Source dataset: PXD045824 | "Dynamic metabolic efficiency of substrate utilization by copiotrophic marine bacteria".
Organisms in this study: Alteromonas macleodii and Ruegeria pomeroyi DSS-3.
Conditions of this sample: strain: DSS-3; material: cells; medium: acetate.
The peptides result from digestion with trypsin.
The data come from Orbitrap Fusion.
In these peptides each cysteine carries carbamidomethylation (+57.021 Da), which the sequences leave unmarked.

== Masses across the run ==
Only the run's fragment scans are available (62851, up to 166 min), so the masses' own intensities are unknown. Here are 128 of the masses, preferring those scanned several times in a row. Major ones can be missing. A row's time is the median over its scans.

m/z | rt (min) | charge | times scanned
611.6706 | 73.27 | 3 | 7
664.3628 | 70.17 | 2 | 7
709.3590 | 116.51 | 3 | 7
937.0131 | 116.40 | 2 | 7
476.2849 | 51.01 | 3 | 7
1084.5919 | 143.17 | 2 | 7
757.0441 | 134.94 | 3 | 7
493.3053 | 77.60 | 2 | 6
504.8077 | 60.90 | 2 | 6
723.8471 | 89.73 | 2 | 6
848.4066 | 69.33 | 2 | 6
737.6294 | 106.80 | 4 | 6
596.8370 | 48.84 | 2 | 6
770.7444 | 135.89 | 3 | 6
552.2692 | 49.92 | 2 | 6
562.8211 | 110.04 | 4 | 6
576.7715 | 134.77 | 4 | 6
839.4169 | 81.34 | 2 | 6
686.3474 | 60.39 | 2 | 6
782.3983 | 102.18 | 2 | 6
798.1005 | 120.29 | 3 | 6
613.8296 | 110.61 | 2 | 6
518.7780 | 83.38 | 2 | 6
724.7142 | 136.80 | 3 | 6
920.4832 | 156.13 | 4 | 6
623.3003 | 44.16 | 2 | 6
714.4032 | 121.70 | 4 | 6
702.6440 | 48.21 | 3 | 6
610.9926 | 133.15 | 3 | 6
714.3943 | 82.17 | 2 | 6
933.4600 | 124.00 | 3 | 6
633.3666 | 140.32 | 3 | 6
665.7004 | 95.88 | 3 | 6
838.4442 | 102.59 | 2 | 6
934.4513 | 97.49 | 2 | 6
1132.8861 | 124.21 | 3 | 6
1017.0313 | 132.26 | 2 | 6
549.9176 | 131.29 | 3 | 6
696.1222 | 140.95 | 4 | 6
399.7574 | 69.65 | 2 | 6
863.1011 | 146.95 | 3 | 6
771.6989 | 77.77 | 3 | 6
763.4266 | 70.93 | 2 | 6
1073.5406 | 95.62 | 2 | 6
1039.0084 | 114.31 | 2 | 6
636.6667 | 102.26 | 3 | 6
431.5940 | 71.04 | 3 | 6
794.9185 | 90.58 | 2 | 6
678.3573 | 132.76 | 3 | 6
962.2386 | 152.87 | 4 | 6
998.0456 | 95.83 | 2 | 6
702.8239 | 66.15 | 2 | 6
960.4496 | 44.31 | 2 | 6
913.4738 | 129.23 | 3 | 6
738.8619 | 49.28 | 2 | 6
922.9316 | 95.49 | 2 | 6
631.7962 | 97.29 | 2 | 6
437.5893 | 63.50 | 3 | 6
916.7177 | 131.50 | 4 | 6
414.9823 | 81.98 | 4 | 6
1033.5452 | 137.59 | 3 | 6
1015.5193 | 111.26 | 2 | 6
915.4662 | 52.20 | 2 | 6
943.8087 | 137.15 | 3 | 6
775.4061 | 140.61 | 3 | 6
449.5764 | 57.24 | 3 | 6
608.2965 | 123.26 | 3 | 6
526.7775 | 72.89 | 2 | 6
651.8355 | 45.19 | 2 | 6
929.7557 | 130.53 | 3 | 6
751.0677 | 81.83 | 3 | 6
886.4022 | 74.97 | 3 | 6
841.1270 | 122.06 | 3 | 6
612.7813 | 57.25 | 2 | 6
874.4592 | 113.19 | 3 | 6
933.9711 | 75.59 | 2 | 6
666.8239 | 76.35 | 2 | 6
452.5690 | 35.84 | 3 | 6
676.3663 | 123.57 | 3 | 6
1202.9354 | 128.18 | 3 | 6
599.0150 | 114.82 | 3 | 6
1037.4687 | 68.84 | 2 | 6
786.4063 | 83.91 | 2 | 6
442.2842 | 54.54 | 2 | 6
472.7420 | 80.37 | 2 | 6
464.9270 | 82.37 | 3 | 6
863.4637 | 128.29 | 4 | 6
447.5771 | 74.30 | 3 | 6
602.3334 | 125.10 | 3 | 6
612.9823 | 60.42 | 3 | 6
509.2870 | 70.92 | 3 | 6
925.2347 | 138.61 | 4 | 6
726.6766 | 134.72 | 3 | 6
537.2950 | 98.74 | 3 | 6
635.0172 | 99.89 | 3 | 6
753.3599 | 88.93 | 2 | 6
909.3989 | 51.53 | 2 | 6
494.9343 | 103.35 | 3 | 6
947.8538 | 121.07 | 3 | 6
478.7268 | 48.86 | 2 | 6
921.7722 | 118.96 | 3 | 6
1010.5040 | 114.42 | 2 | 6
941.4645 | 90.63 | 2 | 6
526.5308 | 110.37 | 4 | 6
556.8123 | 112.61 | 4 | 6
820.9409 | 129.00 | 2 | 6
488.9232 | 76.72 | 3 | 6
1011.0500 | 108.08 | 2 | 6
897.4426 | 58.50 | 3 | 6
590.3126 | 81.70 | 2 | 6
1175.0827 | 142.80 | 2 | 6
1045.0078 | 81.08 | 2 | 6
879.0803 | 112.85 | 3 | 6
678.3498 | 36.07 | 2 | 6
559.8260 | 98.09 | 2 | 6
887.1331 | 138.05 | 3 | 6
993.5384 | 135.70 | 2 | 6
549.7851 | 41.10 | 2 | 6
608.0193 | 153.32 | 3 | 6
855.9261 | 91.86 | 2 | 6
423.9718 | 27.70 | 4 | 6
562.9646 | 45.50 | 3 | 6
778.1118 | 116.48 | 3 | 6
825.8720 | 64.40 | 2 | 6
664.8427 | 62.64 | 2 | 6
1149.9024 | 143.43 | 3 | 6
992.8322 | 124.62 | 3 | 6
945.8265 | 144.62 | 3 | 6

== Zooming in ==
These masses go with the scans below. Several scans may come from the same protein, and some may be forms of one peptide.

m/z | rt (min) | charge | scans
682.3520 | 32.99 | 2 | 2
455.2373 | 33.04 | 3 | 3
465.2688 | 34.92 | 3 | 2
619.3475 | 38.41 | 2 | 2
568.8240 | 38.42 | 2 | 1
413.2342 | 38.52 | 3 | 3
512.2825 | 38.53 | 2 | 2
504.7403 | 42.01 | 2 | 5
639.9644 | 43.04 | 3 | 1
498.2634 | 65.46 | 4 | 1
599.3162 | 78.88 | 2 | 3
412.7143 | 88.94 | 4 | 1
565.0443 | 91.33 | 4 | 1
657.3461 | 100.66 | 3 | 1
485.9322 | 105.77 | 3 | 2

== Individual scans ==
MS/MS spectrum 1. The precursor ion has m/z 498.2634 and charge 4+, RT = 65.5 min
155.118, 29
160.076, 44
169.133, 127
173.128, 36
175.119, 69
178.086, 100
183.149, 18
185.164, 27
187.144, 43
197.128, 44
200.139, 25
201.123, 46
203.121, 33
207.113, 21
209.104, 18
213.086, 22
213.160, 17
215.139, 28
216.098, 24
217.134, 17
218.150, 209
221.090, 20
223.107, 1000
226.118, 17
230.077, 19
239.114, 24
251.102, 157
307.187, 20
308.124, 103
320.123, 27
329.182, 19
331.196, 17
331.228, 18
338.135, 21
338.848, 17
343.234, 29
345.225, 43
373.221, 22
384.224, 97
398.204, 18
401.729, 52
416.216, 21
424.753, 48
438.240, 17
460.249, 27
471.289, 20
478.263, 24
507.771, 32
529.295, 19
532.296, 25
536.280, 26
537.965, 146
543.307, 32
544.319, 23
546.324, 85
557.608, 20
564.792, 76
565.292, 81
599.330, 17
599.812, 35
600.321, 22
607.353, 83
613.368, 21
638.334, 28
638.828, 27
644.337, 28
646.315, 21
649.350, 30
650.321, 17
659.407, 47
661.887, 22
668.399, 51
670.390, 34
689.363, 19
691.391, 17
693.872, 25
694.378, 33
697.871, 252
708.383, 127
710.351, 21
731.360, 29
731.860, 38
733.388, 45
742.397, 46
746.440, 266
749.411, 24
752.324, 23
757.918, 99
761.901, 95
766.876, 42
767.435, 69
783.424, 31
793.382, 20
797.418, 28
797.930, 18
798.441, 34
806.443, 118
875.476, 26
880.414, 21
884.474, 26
Proposed peptides:
* SYGAPVSDGRVVLRAEDAK, very high, 99%
Protein: Succinate--CoA ligase [ADP-forming] subunit beta (sucC, Q5LXC4)
Ions assigned:
mz,ion
169.133,int. PV-28
185.164,int. VL-28
197.128,int. PV
200.139,y2-18
201.123,y2-17
213.160,int. VL
218.150,y2
221.090,int. YG
223.107,a2
226.118,int. GAP
251.102,b2
308.124,b3
537.965,y15^3
607.353,y11^2
689.363,y6
708.383,y13^2
749.411,y14-17^2
757.918,y14^2
797.930,y15-17^2
806.443,y15^2
Further peaks fit a co-eluting peptide: ISFGEGVER/2 at m/z 497.25, with y1 175.119, y4 460.249, y6 646.315, y7 793.382, y8 880.414

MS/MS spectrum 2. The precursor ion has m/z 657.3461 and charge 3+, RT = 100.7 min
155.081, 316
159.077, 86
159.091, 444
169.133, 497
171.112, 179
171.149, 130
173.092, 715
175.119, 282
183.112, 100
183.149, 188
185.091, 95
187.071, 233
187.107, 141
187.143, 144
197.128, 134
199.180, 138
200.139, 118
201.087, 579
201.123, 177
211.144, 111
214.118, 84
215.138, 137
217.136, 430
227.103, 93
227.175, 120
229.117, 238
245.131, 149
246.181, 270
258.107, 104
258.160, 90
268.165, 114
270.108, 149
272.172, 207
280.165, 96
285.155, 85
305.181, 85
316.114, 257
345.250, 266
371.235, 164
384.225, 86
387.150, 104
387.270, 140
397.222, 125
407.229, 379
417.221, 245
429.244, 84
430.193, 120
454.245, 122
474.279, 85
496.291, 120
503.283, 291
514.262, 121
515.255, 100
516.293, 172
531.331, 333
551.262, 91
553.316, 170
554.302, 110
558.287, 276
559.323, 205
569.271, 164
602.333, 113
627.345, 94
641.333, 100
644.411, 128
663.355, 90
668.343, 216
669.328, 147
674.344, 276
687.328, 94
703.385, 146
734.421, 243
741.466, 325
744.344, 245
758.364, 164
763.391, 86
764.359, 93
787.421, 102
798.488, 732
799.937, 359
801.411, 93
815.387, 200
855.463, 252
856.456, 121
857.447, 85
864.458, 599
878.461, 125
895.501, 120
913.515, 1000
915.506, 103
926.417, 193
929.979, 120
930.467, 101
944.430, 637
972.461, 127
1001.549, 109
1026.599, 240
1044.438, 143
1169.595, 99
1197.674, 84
Proposed peptides:
* AEDAKTAAGELDGPLWVVK, very high, 99%
Protein: Succinate--CoA ligase [ADP-forming] subunit beta (sucC, Q5LXC4)
Ions assigned:
mz,ion
159.091,imm(W)
173.092,a2
201.087,b2
246.181,y2
258.107,int. AGE
268.165,int. GPL
270.108,int. DGP
316.114,b3
345.250,y3
371.235,y6^2
387.150,b4
397.222,int. PLW
454.245,int. GPLW
496.291,int. PLWV
531.331,y4
644.411,y5
669.328,b7-18
687.328,b7
741.466,y6
758.364,b8
798.488,y7
815.387,b9
895.501,y8-18
913.515,y8
926.417,b10-18
944.430,b10
1026.599,y9

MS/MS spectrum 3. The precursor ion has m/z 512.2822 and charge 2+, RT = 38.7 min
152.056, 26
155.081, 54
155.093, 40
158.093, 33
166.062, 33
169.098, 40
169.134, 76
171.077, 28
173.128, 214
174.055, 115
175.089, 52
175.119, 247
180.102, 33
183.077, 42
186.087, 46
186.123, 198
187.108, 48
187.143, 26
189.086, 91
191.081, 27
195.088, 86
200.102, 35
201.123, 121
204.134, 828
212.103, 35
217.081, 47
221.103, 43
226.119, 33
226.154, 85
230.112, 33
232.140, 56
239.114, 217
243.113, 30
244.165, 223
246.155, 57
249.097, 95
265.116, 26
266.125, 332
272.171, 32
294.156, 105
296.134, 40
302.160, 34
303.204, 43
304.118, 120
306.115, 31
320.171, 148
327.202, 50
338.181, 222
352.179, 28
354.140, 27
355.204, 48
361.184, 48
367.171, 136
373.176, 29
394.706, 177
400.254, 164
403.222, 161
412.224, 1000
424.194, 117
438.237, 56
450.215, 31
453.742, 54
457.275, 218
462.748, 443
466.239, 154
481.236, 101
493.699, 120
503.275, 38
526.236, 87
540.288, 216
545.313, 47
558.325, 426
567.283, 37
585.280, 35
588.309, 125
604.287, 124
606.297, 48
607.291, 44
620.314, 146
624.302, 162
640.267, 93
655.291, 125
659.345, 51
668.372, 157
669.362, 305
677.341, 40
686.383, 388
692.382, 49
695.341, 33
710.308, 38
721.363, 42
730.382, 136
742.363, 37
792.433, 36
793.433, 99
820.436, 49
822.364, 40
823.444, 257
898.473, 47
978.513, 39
Proposed peptides:
* VTHQTGPVGK, very high, 99%
Protein: Succinate--CoA ligase [ADP-forming] subunit beta (sucC, Q5LXC4)
Ions assigned:
mz,ion
155.081,int. GP
173.128,a2
186.123,y2-18
187.108,y2-17
201.123,b2
204.134,y2
212.103,int. QT-18
221.103,int. TH-18
230.112,int. QT
239.114,int. TH
266.125,int. HQ
303.204,y3
320.171,b3-18
338.181,b3
352.179,b7-18^2
361.184,b7^2
367.171,int. THQ
400.254,y4
403.222,y8-18^2
412.224,y8^2
424.194,int. HQTG
453.742,y9-18^2
457.275,y5
462.748,y9^2
466.239,b4
503.275,parent-18^2
558.325,y6
567.283,b5
606.297,b6-18
624.302,b6
668.372,y7-18
669.362,y7-17
686.383,y7
721.363,b7
792.433,a8
820.436,b8
823.444,y8

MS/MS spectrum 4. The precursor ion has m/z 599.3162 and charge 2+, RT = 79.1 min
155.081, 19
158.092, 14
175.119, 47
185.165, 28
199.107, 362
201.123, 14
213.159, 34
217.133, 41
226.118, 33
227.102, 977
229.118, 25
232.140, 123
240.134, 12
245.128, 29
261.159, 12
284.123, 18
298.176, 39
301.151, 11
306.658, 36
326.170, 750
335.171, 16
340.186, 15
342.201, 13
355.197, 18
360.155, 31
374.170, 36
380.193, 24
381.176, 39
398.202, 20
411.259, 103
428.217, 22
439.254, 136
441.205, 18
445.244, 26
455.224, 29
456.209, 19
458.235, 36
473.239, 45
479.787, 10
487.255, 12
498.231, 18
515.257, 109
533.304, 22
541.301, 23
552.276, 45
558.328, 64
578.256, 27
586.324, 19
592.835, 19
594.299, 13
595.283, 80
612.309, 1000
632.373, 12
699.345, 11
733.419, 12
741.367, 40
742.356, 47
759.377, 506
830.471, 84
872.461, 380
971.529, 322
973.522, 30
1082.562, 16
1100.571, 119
Proposed peptides:
* PEVIFPGPEGR, very high, 99%
Protein: Xaa-Pro dipeptidyl-peptidase-like domain-containing protein (SPO2026, Q5LRU8)
Ions assigned:
mz,ion
155.081,int. PG
158.092,y1-17
175.119,y1
185.165,int. VI-28
199.107,a2
201.123,int. EV-28
213.159,int. VI
217.133,int. FP-28
227.102,b2
229.118,int. EV
232.140,y2
245.128,int. FP
261.159,int. IF
284.123,int. GPE
298.176,a3
306.658,y6^2
326.170,b3
342.201,int. EVI
380.193,y7^2
381.176,int. PGPE
411.259,a4
428.217,y8-17^2
439.254,b4
441.205,y4-17
458.235,y4
498.231,y5-17
515.257,y5
558.328,a5
586.324,b5
594.299,y6-18
595.283,y6-17
612.309,y6
741.367,y7-18
742.356,y7-17
759.377,y7
872.461,y8
971.529,y9
1082.562,y10-18
1100.571,y10

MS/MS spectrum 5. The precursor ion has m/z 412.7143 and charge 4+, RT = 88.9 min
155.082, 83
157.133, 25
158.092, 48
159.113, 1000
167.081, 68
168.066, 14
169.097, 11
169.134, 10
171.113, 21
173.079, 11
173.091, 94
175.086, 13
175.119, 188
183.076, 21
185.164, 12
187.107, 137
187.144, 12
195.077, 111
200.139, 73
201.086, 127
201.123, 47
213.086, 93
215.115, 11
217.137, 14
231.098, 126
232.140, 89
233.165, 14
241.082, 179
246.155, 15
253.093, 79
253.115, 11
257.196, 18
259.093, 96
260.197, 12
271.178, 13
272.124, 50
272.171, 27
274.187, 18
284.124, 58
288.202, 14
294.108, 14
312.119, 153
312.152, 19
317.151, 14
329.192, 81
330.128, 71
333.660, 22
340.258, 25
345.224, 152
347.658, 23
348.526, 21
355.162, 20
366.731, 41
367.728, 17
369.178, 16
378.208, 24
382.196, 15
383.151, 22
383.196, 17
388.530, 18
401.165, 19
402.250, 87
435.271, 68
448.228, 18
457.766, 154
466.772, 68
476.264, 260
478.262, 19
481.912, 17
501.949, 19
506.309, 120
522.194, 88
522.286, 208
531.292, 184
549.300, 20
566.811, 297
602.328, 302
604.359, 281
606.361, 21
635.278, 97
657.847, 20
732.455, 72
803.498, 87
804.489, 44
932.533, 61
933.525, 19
Proposed peptides:
* SVEEAAEEAKKMLGR, very high, 99%
Protein: Succinate--CoA ligase [ADP-forming] subunit beta (sucC, Q5LXC4)
Ions assigned:
mz,ion
158.092,y1-17
159.113,a2
169.097,b2-18
171.113,int. LG
173.091,int. EA-28
175.119,y1
183.076,int. EA-18
187.107,b2
200.139,int. AK
201.086,int. EA
215.115,y2-17
231.098,int. EE-28
232.140,y2
241.082,int. EE-18
257.196,int. KK
259.093,int. EE
272.124,int. EAA
312.119,int. EEA-18
330.128,int. EEA
345.224,y3
366.731,y6^2
378.208,y10^3
401.165,int. EEAA
402.250,y7^2
457.766,y8-18^2
466.772,y8^2
476.264,y4
522.286,y9-18^2
531.292,y9^2
566.811,y10^2
602.328,y11^2
604.359,y5
657.847,y12-18^2
732.455,y6
803.498,y7
932.533,y8

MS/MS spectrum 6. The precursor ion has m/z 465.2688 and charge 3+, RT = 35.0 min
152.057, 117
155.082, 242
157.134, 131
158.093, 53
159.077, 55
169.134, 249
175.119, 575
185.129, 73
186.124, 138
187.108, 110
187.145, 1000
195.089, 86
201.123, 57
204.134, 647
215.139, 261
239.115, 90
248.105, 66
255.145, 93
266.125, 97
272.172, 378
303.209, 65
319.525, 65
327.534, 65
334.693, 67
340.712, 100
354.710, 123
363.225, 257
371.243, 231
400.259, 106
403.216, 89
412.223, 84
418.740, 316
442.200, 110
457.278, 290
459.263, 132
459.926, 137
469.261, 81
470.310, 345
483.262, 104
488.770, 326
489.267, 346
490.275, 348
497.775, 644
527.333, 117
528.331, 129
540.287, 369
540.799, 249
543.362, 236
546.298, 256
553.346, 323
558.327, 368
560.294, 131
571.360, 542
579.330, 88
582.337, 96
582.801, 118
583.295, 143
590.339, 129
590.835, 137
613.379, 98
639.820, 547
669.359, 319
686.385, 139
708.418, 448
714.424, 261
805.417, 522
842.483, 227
Compared with scan 3, the neutral mass is about 370.23 Da heavier. The peaks in common include that scan's y2, y4, y5, y6, y7 and y8^2. Moved by the same mass, divided by the ion's charge: that scan's b2 to 571.360 (b5 here), b3 to 708.418 (b6 here), b7^2 to 546.298 (b10^2 here).
Proposed peptides:
* RTLVTHQTGPVGK, very high, 99%
Protein: Succinate--CoA ligase [ADP-forming] subunit beta (sucC, Q5LXC4)
Ions assigned:
mz,ion
155.082,int. GP
159.077,int. TG
186.124,b3^2
187.108,y2-17
187.145,int. TL-28
201.123,int. VT
204.134,y2
215.139,int. TL
239.115,int. TH
266.125,int. HQ
334.693,y7-18^2
354.710,b6^2
371.243,b3
400.259,y4
403.216,y8-18^2
412.223,y8^2
418.740,b7^2
457.278,y5
459.263,parent-18^3
469.261,b8^2
470.310,b4
488.770,b9-18^2
489.267,b9-17^2
497.775,b9^2
543.362,a5
546.298,b10^2
553.346,b5-18
558.327,y6
571.360,b5
669.359,y7-17
686.385,y7
708.418,b6
805.417,y8-18

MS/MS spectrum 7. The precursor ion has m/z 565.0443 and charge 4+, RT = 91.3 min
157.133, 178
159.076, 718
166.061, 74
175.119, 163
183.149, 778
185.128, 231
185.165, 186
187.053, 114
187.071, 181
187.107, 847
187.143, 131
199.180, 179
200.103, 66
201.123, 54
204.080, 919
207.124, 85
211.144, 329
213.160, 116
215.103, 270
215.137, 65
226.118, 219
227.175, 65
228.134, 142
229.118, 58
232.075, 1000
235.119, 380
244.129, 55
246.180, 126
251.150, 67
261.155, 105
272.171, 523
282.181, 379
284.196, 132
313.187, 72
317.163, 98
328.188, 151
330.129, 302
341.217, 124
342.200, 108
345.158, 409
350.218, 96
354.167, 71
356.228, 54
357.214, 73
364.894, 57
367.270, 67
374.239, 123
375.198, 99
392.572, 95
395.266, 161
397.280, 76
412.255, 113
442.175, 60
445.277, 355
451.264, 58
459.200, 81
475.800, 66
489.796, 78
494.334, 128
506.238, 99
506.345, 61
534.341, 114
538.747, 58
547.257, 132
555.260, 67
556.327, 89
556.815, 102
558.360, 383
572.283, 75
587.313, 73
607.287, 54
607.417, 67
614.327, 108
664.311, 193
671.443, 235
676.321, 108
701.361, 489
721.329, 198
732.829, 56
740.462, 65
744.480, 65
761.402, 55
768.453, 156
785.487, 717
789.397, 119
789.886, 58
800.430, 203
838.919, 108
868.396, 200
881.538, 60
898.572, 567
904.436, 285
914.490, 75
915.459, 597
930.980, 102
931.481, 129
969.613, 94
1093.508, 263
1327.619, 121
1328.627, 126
Proposed peptides:
* DAPIAIVLHPHPQFGGTMNNK, high, 90%
Protein: Xaa-Pro dipeptidyl-peptidase-like domain-containing protein (SPO2026, Q5LRU8)
Ions assigned:
mz,ion
159.076,a2
187.071,b2
244.129,y2-17
261.155,y2
375.198,y3
506.238,y4
538.747,y10-17^2
547.257,y10^2
607.287,y5
664.311,y6
721.329,y7
838.919,y15^2
868.396,y8
930.980,y17^2
931.481,y17^2 iso1
1093.508,y10
1327.619,y12
1328.627,y12 iso1
Further peaks fit a co-eluting peptide: CAINLLAQVK/2 at m/z 565.32, with b2 232.075, y2 246.180, b3 345.158, y3 374.239, y4 445.277, b4 459.200, y5 558.360, b5 572.283, y6 671.443, y7 785.487, y8 898.572, y9 969.613

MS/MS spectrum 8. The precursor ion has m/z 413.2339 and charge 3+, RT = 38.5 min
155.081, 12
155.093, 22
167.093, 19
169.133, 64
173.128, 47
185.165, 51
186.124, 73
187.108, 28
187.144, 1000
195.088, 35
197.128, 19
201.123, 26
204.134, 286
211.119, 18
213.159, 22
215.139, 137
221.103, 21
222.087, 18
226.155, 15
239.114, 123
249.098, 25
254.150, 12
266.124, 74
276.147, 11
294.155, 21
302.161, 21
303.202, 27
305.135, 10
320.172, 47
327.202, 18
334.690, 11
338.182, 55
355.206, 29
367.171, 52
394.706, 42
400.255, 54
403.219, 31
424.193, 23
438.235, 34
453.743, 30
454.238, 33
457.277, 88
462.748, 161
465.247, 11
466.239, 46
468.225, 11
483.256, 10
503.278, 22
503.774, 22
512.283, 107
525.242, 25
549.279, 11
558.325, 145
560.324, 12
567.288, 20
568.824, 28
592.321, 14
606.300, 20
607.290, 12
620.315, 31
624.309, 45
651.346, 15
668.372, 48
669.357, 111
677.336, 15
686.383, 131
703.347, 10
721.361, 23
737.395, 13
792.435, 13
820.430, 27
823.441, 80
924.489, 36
Against scan 6, this peptide measures about 156.10 Da lighter. Recurring here: scan 6's y2, y4, y5, y6 and y7. Moved by the same mass: that scan's b3 to 215.139 (b2 here).
Proposed peptides:
* TLVTHQTGPVGK, very high, 99%
Protein: Succinate--CoA ligase [ADP-forming] subunit beta (sucC, Q5LXC4)
Ions assigned:
mz,ion
155.081,int. GP
173.128,int. VT-28
185.165,int. LV-28
186.124,y2-18
187.108,y2-17
187.144,a2
197.128,b2-18
201.123,int. VT
204.134,y2
211.119,int. TH-28
213.159,int. LV
215.139,b2
221.103,int. TH-18
239.114,int. TH
254.150,int. GPV
266.124,int. HQ
303.202,y3
320.172,int. VTH-18
334.690,y7-18^2
338.182,int. VTH
367.171,int. THQ
400.255,y4
403.219,y8-18^2
424.193,int. HQTG
453.743,y9-18^2
454.238,y9-17^2
457.277,y5
462.748,y9^2
466.239,int. VTHQ
503.278,y10-18^2
503.774,y10-17^2
512.283,y10^2
558.325,y6
568.824,y11^2
668.372,y7-18
669.357,y7-17
686.383,y7
820.430,b8-18
823.441,y8
924.489,y9

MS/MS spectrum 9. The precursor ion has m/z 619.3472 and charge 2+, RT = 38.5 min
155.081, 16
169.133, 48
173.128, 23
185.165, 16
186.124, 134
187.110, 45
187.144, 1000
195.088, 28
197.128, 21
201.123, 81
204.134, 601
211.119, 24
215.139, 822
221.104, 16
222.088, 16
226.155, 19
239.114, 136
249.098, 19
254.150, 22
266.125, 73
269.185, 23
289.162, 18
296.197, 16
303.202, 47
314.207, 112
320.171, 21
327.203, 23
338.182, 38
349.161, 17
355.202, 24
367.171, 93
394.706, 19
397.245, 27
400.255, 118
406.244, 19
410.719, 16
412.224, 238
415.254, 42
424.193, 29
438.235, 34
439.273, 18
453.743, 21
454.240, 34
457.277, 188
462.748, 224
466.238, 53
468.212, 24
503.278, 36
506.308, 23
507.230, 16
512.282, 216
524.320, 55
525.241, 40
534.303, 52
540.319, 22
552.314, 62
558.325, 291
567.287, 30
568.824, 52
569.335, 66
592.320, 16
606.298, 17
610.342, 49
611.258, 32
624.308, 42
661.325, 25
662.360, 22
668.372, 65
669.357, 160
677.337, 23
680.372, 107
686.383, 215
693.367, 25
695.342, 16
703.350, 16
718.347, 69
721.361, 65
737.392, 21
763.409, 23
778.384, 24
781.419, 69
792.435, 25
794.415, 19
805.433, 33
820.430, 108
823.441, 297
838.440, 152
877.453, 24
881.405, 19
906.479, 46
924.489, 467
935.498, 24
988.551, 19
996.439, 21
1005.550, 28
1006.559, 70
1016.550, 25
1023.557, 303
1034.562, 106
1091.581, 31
Same neutral mass as scan 8, at another charge and at about the same time. The peaks in common include that scan's y5, y6, y7, y8, y9, y9^2, y10^2 and y11^2.
Proposed peptides:
* TLVTHQTGPVGK, very high, 99%
Protein: Succinate--CoA ligase [ADP-forming] subunit beta (sucC, Q5LXC4)
Ions assigned:
mz,ion
155.081,int. GP
173.128,int. VT-28
186.124,y2-18
187.110,y2-17
187.144,a2
197.128,b2-18
201.123,int. VT
204.134,y2
211.119,int. TH-28
215.139,b2
221.104,int. TH-18
239.114,int. TH
254.150,int. GPV
266.125,int. HQ
296.197,b3-18
303.202,y3
314.207,b3
320.171,int. VTH-18
338.182,int. VTH
349.161,int. THQ-18
367.171,int. THQ
397.245,b4-18
400.255,y4
410.719,b8-18^2
412.224,y8^2
415.254,b4
424.193,int. HQTG
453.743,y9-18^2
457.277,y5
462.748,y9^2
466.238,int. VTHQ
503.278,y10-18^2
512.282,y10^2
524.320,a5
534.303,b5-18
540.319,y6-18
552.314,b5
558.325,y6
568.824,y11^2
610.342,parent-18^2
662.360,b6-18
668.372,y7-18
669.357,y7-17
680.372,b6
686.383,y7
763.409,b7-18
781.419,b7
805.433,y8-18
820.430,b8-18
823.441,y8
838.440,b8
906.479,y9-18
924.489,y9
935.498,b9
1005.550,y10-18
1016.550,b10-18
1023.557,y10
1034.562,b10
1091.581,b11
Further peaks fit a co-eluting peptide: QDDYGGSVENR/2 at m/z 620.26, with y2 289.162, y6 661.325, y7 718.347, y8 881.405, y9 996.439

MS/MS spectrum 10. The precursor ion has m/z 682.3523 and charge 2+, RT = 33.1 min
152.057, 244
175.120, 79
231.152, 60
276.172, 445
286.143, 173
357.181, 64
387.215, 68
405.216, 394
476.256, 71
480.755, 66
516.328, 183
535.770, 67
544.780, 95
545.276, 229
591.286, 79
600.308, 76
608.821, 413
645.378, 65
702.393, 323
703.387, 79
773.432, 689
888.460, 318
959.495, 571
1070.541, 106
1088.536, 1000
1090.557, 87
Proposed peptides:
* FKEADAGEKGGVR, very high, 99%
Protein: Succinate--CoA ligase [ADP-forming] subunit beta (sucC, Q5LXC4)
Ions assigned:
mz,ion
175.120,y1
276.172,b2
387.215,y8^2
405.216,b3
476.256,b4
516.328,y5
535.770,y11-18^2
544.780,y11^2
591.286,b5
600.308,y12-17^2
608.821,y12^2
645.378,y6
702.393,y7
773.432,y8
888.460,y9
959.495,y10
1070.541,y11-18
1088.536,y11

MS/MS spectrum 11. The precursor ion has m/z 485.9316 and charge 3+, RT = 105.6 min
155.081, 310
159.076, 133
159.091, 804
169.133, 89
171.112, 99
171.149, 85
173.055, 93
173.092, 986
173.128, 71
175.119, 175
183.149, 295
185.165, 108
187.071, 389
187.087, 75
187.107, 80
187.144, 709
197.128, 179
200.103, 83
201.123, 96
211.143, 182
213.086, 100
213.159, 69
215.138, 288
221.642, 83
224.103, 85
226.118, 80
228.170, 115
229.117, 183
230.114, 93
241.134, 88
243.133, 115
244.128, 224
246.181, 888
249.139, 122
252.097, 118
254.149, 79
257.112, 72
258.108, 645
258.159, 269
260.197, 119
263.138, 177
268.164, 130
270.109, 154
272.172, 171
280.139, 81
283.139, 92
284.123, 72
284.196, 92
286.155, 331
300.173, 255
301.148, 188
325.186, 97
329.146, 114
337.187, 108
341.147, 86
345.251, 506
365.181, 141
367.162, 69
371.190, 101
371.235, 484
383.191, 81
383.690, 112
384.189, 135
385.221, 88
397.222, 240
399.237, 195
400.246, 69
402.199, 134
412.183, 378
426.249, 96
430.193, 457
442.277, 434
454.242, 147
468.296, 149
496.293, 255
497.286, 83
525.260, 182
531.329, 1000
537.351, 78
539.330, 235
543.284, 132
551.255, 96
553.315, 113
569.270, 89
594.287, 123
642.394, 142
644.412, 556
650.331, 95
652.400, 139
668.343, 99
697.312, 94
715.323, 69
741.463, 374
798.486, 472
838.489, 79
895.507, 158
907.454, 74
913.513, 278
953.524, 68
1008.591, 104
Against scan 2, this peptide measures about 514.24 Da lighter. Recurring here: scan 2's y2, y3, y4, y5, y6, y6^2, y7 and y8. Shifted by that mass: that scan's b8 to 244.128 (b3 here), b9 to 301.148 (b4 here), b10 to 430.193 (b5 here).
Proposed peptides:
* TAAGELDGPLWVVK, very high, 99%
Protein: Succinate--CoA ligase [ADP-forming] subunit beta (sucC, Q5LXC4)
Ions assigned:
mz,ion
155.081,b2-18
159.076,int. GE-28
159.091,imm(W)
173.055,int. DG
173.092,b2
173.128,y3^2
183.149,int. PL-28
187.071,int. GE
200.103,int. AAG
201.123,int. LD-28
211.143,int. PL
215.138,int. EL-28
226.118,b3-18
228.170,y2-18
229.117,int. LD
243.133,int. EL
244.128,b3
246.181,y2
258.108,int. AGE
258.159,int. WV-28
268.164,int. GPL
270.109,int. DGP
283.139,b4-18
286.155,int. WV
301.148,b4
329.146,int. AAGE
345.251,y3
371.190,int. AGEL
371.235,y6^2
383.191,int. LDGP
385.221,int. WVV
397.222,int. PLW
399.237,int. LWV
402.199,a5
412.183,b5-18
430.193,b5
454.242,int. GPLW
496.293,int. PLWV
525.260,b6-18
531.329,y4
644.412,y5
697.312,b8-18
715.323,b8
741.463,y6
798.486,y7
895.507,y8-18
907.454,b10-18
913.513,y8
1008.591,y9-18

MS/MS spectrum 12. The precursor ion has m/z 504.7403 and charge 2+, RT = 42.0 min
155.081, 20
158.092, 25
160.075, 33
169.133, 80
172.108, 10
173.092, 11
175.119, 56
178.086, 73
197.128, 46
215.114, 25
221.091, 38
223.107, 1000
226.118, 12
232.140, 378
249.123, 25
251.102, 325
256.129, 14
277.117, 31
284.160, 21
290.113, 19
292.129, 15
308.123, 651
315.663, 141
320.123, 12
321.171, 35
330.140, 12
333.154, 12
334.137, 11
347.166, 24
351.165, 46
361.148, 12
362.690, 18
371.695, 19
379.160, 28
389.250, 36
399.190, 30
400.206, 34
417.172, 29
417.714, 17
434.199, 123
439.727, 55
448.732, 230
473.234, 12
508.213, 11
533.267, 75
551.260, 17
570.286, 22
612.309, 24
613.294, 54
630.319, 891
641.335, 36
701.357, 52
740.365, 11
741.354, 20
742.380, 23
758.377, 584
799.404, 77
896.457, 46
Compared with scan 1, this peptide measures about 981.56 Da lighter. The peaks in common include that scan's b2 and b3. Moved by the same mass, divided by the ion's charge: that scan's y15^2 to 315.663 (y6^2 here).
Proposed peptides:
* SYGAPVSDGR, very high, 99%
Protein: Succinate--CoA ligase [ADP-forming] subunit beta (sucC, Q5LXC4)
Ions assigned:
mz,ion
158.092,y1-17
169.133,int. PV-28
175.119,y1
197.128,int. PV
215.114,y2-17
221.091,int. YG
223.107,a2
226.118,int. GAP
232.140,y2
251.102,b2
284.160,int. PVS
290.113,b3-18
292.129,int. YGA
308.123,b3
315.663,y6^2
330.140,y3-17
347.166,y3
351.165,a4
361.148,b4-18
379.160,b4
399.190,int. PVSD
417.172,y4-17
434.199,y4
533.267,y5
612.309,y6-18
613.294,y6-17
630.319,y6
701.357,y7
740.365,y8-18
741.354,y8-17
758.377,y8

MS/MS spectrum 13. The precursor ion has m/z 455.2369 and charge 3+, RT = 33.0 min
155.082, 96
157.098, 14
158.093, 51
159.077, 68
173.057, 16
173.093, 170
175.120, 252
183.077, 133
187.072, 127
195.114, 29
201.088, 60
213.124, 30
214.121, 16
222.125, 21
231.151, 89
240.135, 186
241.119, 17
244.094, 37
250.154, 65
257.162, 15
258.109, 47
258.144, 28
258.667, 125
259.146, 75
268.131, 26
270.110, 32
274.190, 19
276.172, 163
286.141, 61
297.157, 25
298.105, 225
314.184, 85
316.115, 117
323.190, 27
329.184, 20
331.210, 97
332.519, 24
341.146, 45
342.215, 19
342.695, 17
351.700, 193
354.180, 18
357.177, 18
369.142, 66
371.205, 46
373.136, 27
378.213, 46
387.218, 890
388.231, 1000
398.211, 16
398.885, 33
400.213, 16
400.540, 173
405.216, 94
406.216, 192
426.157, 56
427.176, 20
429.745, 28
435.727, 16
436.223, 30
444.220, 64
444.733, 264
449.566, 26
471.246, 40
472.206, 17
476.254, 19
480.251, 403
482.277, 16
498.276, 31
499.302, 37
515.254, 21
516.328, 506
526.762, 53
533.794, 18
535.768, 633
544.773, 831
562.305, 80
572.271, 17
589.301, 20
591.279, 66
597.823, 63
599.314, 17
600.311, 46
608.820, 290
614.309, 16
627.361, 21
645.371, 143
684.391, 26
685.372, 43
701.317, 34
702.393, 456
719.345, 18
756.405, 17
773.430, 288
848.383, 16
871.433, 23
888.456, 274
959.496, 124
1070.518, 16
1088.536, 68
Same neutral mass as scan 10, at another charge and at about the same time. Recurring here: scan 10's y7, y8, y8^2, y9, y10, y11, y11^2 and y12^2.
Proposed peptides:
* FKEADAGEKGGVR, very high, 99%
Protein: Succinate--CoA ligase [ADP-forming] subunit beta (sucC, Q5LXC4)
Ions assigned:
mz,ion
157.098,int. GV
158.093,y1-17
159.077,int. AD-28
173.093,int. EA-28
175.120,y1
183.077,int. EA-18
187.072,int. AD
201.088,int. EA
214.121,int. GGV
240.135,int. KE-18
244.094,int. DAG
250.154,y5-17^2
257.162,y2-17
258.109,int. ADA
258.144,int. KE
258.667,y5^2
259.146,b2-17
274.190,y2
276.172,b2
298.105,int. EAD-18
314.184,y3-17
316.115,int. EAD
323.190,y6^2
329.184,int. KEA
331.210,y3
342.215,int. KGGV
342.695,y7-18^2
351.700,y7^2
371.205,y4-17
373.136,int. DAGE
378.213,y8-18^2
387.218,y8^2
388.231,y4
405.216,b3
406.216,y12^3
435.727,y9-18^2
436.223,y9-17^2
444.733,y9^2
449.566,parent-17^3
471.246,y10-18^2
476.254,b4
480.251,y10^2
499.302,y5-17
516.328,y5
535.768,y11-18^2
544.773,y11^2
591.279,b5
600.311,y12-17^2
608.820,y12^2
627.361,y6-18
645.371,y6
685.372,y7-17
702.393,y7
719.345,b7
756.405,y8-17
773.430,y8
848.383,b8
871.433,y9-17
888.456,y9
959.496,y10
1070.518,y11-18
1088.536,y11

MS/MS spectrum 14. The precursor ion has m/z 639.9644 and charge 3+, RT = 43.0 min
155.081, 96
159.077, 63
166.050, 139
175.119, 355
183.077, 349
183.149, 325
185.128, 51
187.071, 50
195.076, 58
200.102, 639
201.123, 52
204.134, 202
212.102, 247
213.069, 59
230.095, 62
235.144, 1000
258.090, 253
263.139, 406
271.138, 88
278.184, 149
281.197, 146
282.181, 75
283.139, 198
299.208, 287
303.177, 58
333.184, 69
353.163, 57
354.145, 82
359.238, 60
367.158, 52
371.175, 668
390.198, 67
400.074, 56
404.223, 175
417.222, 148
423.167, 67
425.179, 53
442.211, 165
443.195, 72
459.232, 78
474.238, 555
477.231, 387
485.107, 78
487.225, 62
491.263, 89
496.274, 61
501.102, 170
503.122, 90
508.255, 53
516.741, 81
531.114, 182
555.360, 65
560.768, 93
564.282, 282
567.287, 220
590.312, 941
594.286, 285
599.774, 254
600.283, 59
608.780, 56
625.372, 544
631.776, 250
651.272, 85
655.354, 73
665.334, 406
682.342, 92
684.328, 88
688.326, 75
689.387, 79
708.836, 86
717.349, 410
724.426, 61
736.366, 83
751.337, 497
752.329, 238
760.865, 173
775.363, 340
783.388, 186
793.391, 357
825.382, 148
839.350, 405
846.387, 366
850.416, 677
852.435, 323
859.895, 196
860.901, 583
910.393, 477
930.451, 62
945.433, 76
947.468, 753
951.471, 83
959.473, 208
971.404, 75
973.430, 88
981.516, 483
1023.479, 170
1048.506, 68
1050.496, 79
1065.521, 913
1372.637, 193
Proposed peptides: unidentified
Several fragments fit a peptide of similar m/z: AQAESRDNTPGGATFNGAR/3 at m/z 640.64, with y1 175.119, b2 200.102, b3 271.138, y3 303.177, y4 417.222, y6 665.334, y8 793.391, y9 850.416, y10 947.468, b9 973.430

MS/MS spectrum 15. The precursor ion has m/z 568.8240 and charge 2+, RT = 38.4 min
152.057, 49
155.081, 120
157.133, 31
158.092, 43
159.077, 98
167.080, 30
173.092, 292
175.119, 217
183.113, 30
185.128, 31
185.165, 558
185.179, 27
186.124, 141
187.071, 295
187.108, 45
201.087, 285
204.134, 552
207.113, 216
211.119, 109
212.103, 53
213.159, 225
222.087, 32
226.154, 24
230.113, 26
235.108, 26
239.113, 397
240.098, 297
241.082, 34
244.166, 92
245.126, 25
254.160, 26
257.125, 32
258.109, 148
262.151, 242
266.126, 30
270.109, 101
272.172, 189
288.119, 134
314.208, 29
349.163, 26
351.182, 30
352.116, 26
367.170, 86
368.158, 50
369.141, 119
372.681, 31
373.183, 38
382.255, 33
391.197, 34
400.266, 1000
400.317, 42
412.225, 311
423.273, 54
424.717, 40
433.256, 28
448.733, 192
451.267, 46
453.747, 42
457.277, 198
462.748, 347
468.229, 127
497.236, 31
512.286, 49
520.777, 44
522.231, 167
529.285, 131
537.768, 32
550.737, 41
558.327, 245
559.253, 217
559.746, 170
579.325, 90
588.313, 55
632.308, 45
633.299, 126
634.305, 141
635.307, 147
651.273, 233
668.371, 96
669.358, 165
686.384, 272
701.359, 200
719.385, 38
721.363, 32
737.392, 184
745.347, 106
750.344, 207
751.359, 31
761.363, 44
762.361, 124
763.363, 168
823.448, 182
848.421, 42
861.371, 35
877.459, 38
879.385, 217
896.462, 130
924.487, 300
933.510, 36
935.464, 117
Against scan 9, the neutral mass is about 101.05 Da lighter. Shared peaks include that scan's y5, y6, y7, y8, y8^2, y9, y9^2 and y10^2. Moved by the same mass: that scan's b3 to 213.159 (b2 here), b4 to 314.208 (b3 here), b5 to 451.267 (b4 here), b6 to 579.325 (b5 here), b8 to 737.392 (b7 here).
Proposed peptides:
* LVTHQTGPVGK, very high, 99%
Protein: Succinate--CoA ligase [ADP-forming] subunit beta (sucC, Q5LXC4)
Ions assigned:
mz,ion
185.165,a2
186.124,y2-18
187.108,y2-17
204.134,y2
213.159,b2
314.208,b3
349.163,int. THQ-18
367.170,int. THQ
412.225,y8^2
423.273,a4
433.256,b4-18
451.267,b4
453.747,y9-18^2
457.277,y5
462.748,y9^2
512.286,y10^2
558.327,y6
579.325,b5
668.371,y7-18
669.358,y7-17
686.384,y7
719.385,b7-18
737.392,b7
823.448,y8
924.487,y9
933.510,b9

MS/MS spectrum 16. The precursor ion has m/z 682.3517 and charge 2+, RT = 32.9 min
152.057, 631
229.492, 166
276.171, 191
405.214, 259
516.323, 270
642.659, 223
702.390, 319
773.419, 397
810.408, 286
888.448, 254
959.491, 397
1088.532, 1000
The same neutral mass as scan 13, at another charge and at about the same time. Shared peaks include scan 13's b2, b3, y5, y7, y8, y9, y10 and y11.
Proposed peptides:
* FKEADAGEKGGVR, very high, 99%
Protein: Succinate--CoA ligase [ADP-forming] subunit beta (sucC, Q5LXC4)
Ions assigned:
mz,ion
276.171,b2
405.214,b3
516.323,y5
702.390,y7
773.419,y8
888.448,y9
959.491,y10
1088.532,y11

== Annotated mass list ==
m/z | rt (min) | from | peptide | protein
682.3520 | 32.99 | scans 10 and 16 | FKEADAGEKGGVR | sucC
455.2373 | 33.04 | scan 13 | FKEADAGEKGGVR | sucC
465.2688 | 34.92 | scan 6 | RTLVTHQTGPVGK | sucC
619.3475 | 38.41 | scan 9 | TLVTHQTGPVGK | sucC
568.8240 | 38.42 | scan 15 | LVTHQTGPVGK | sucC
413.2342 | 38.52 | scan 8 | TLVTHQTGPVGK | sucC
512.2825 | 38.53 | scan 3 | VTHQTGPVGK | sucC
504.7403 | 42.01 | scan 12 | SYGAPVSDGR | sucC
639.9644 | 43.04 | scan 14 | unknown | -
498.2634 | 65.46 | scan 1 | SYGAPVSDGRVVLRAEDAK | sucC
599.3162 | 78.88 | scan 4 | PEVIFPGPEGR | Xaa-Pro dipeptidyl-peptidase-like domain-containing protein (Q5LRU8)
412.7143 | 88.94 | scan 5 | SVEEAAEEAKKMLGR | sucC
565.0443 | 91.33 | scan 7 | DAPIAIVLHPHPQFGGTMNNK | Xaa-Pro dipeptidyl-peptidase-like domain-containing protein (Q5LRU8)
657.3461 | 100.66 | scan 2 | AEDAKTAAGELDGPLWVVK | sucC
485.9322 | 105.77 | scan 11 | TAAGELDGPLWVVK | sucC

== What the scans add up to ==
- Scans 1, 2, 3, 5, 6, 8, 9, 10, 11, 12, 13, 15 and 16: 10 peptides of Succinate--CoA ligase [ADP-forming] subunit beta (sucC, Q5LXC4). These scans cover residues 14-46, 59-71 and 75-101 of its 397 residues.
- Scans 4 and 7: 2 peptides of Xaa-Pro dipeptidyl-peptidase-like domain-containing protein (SPO2026, Q5LRU8). These scans cover residues 2-12 and 24-44 of its 217 residues.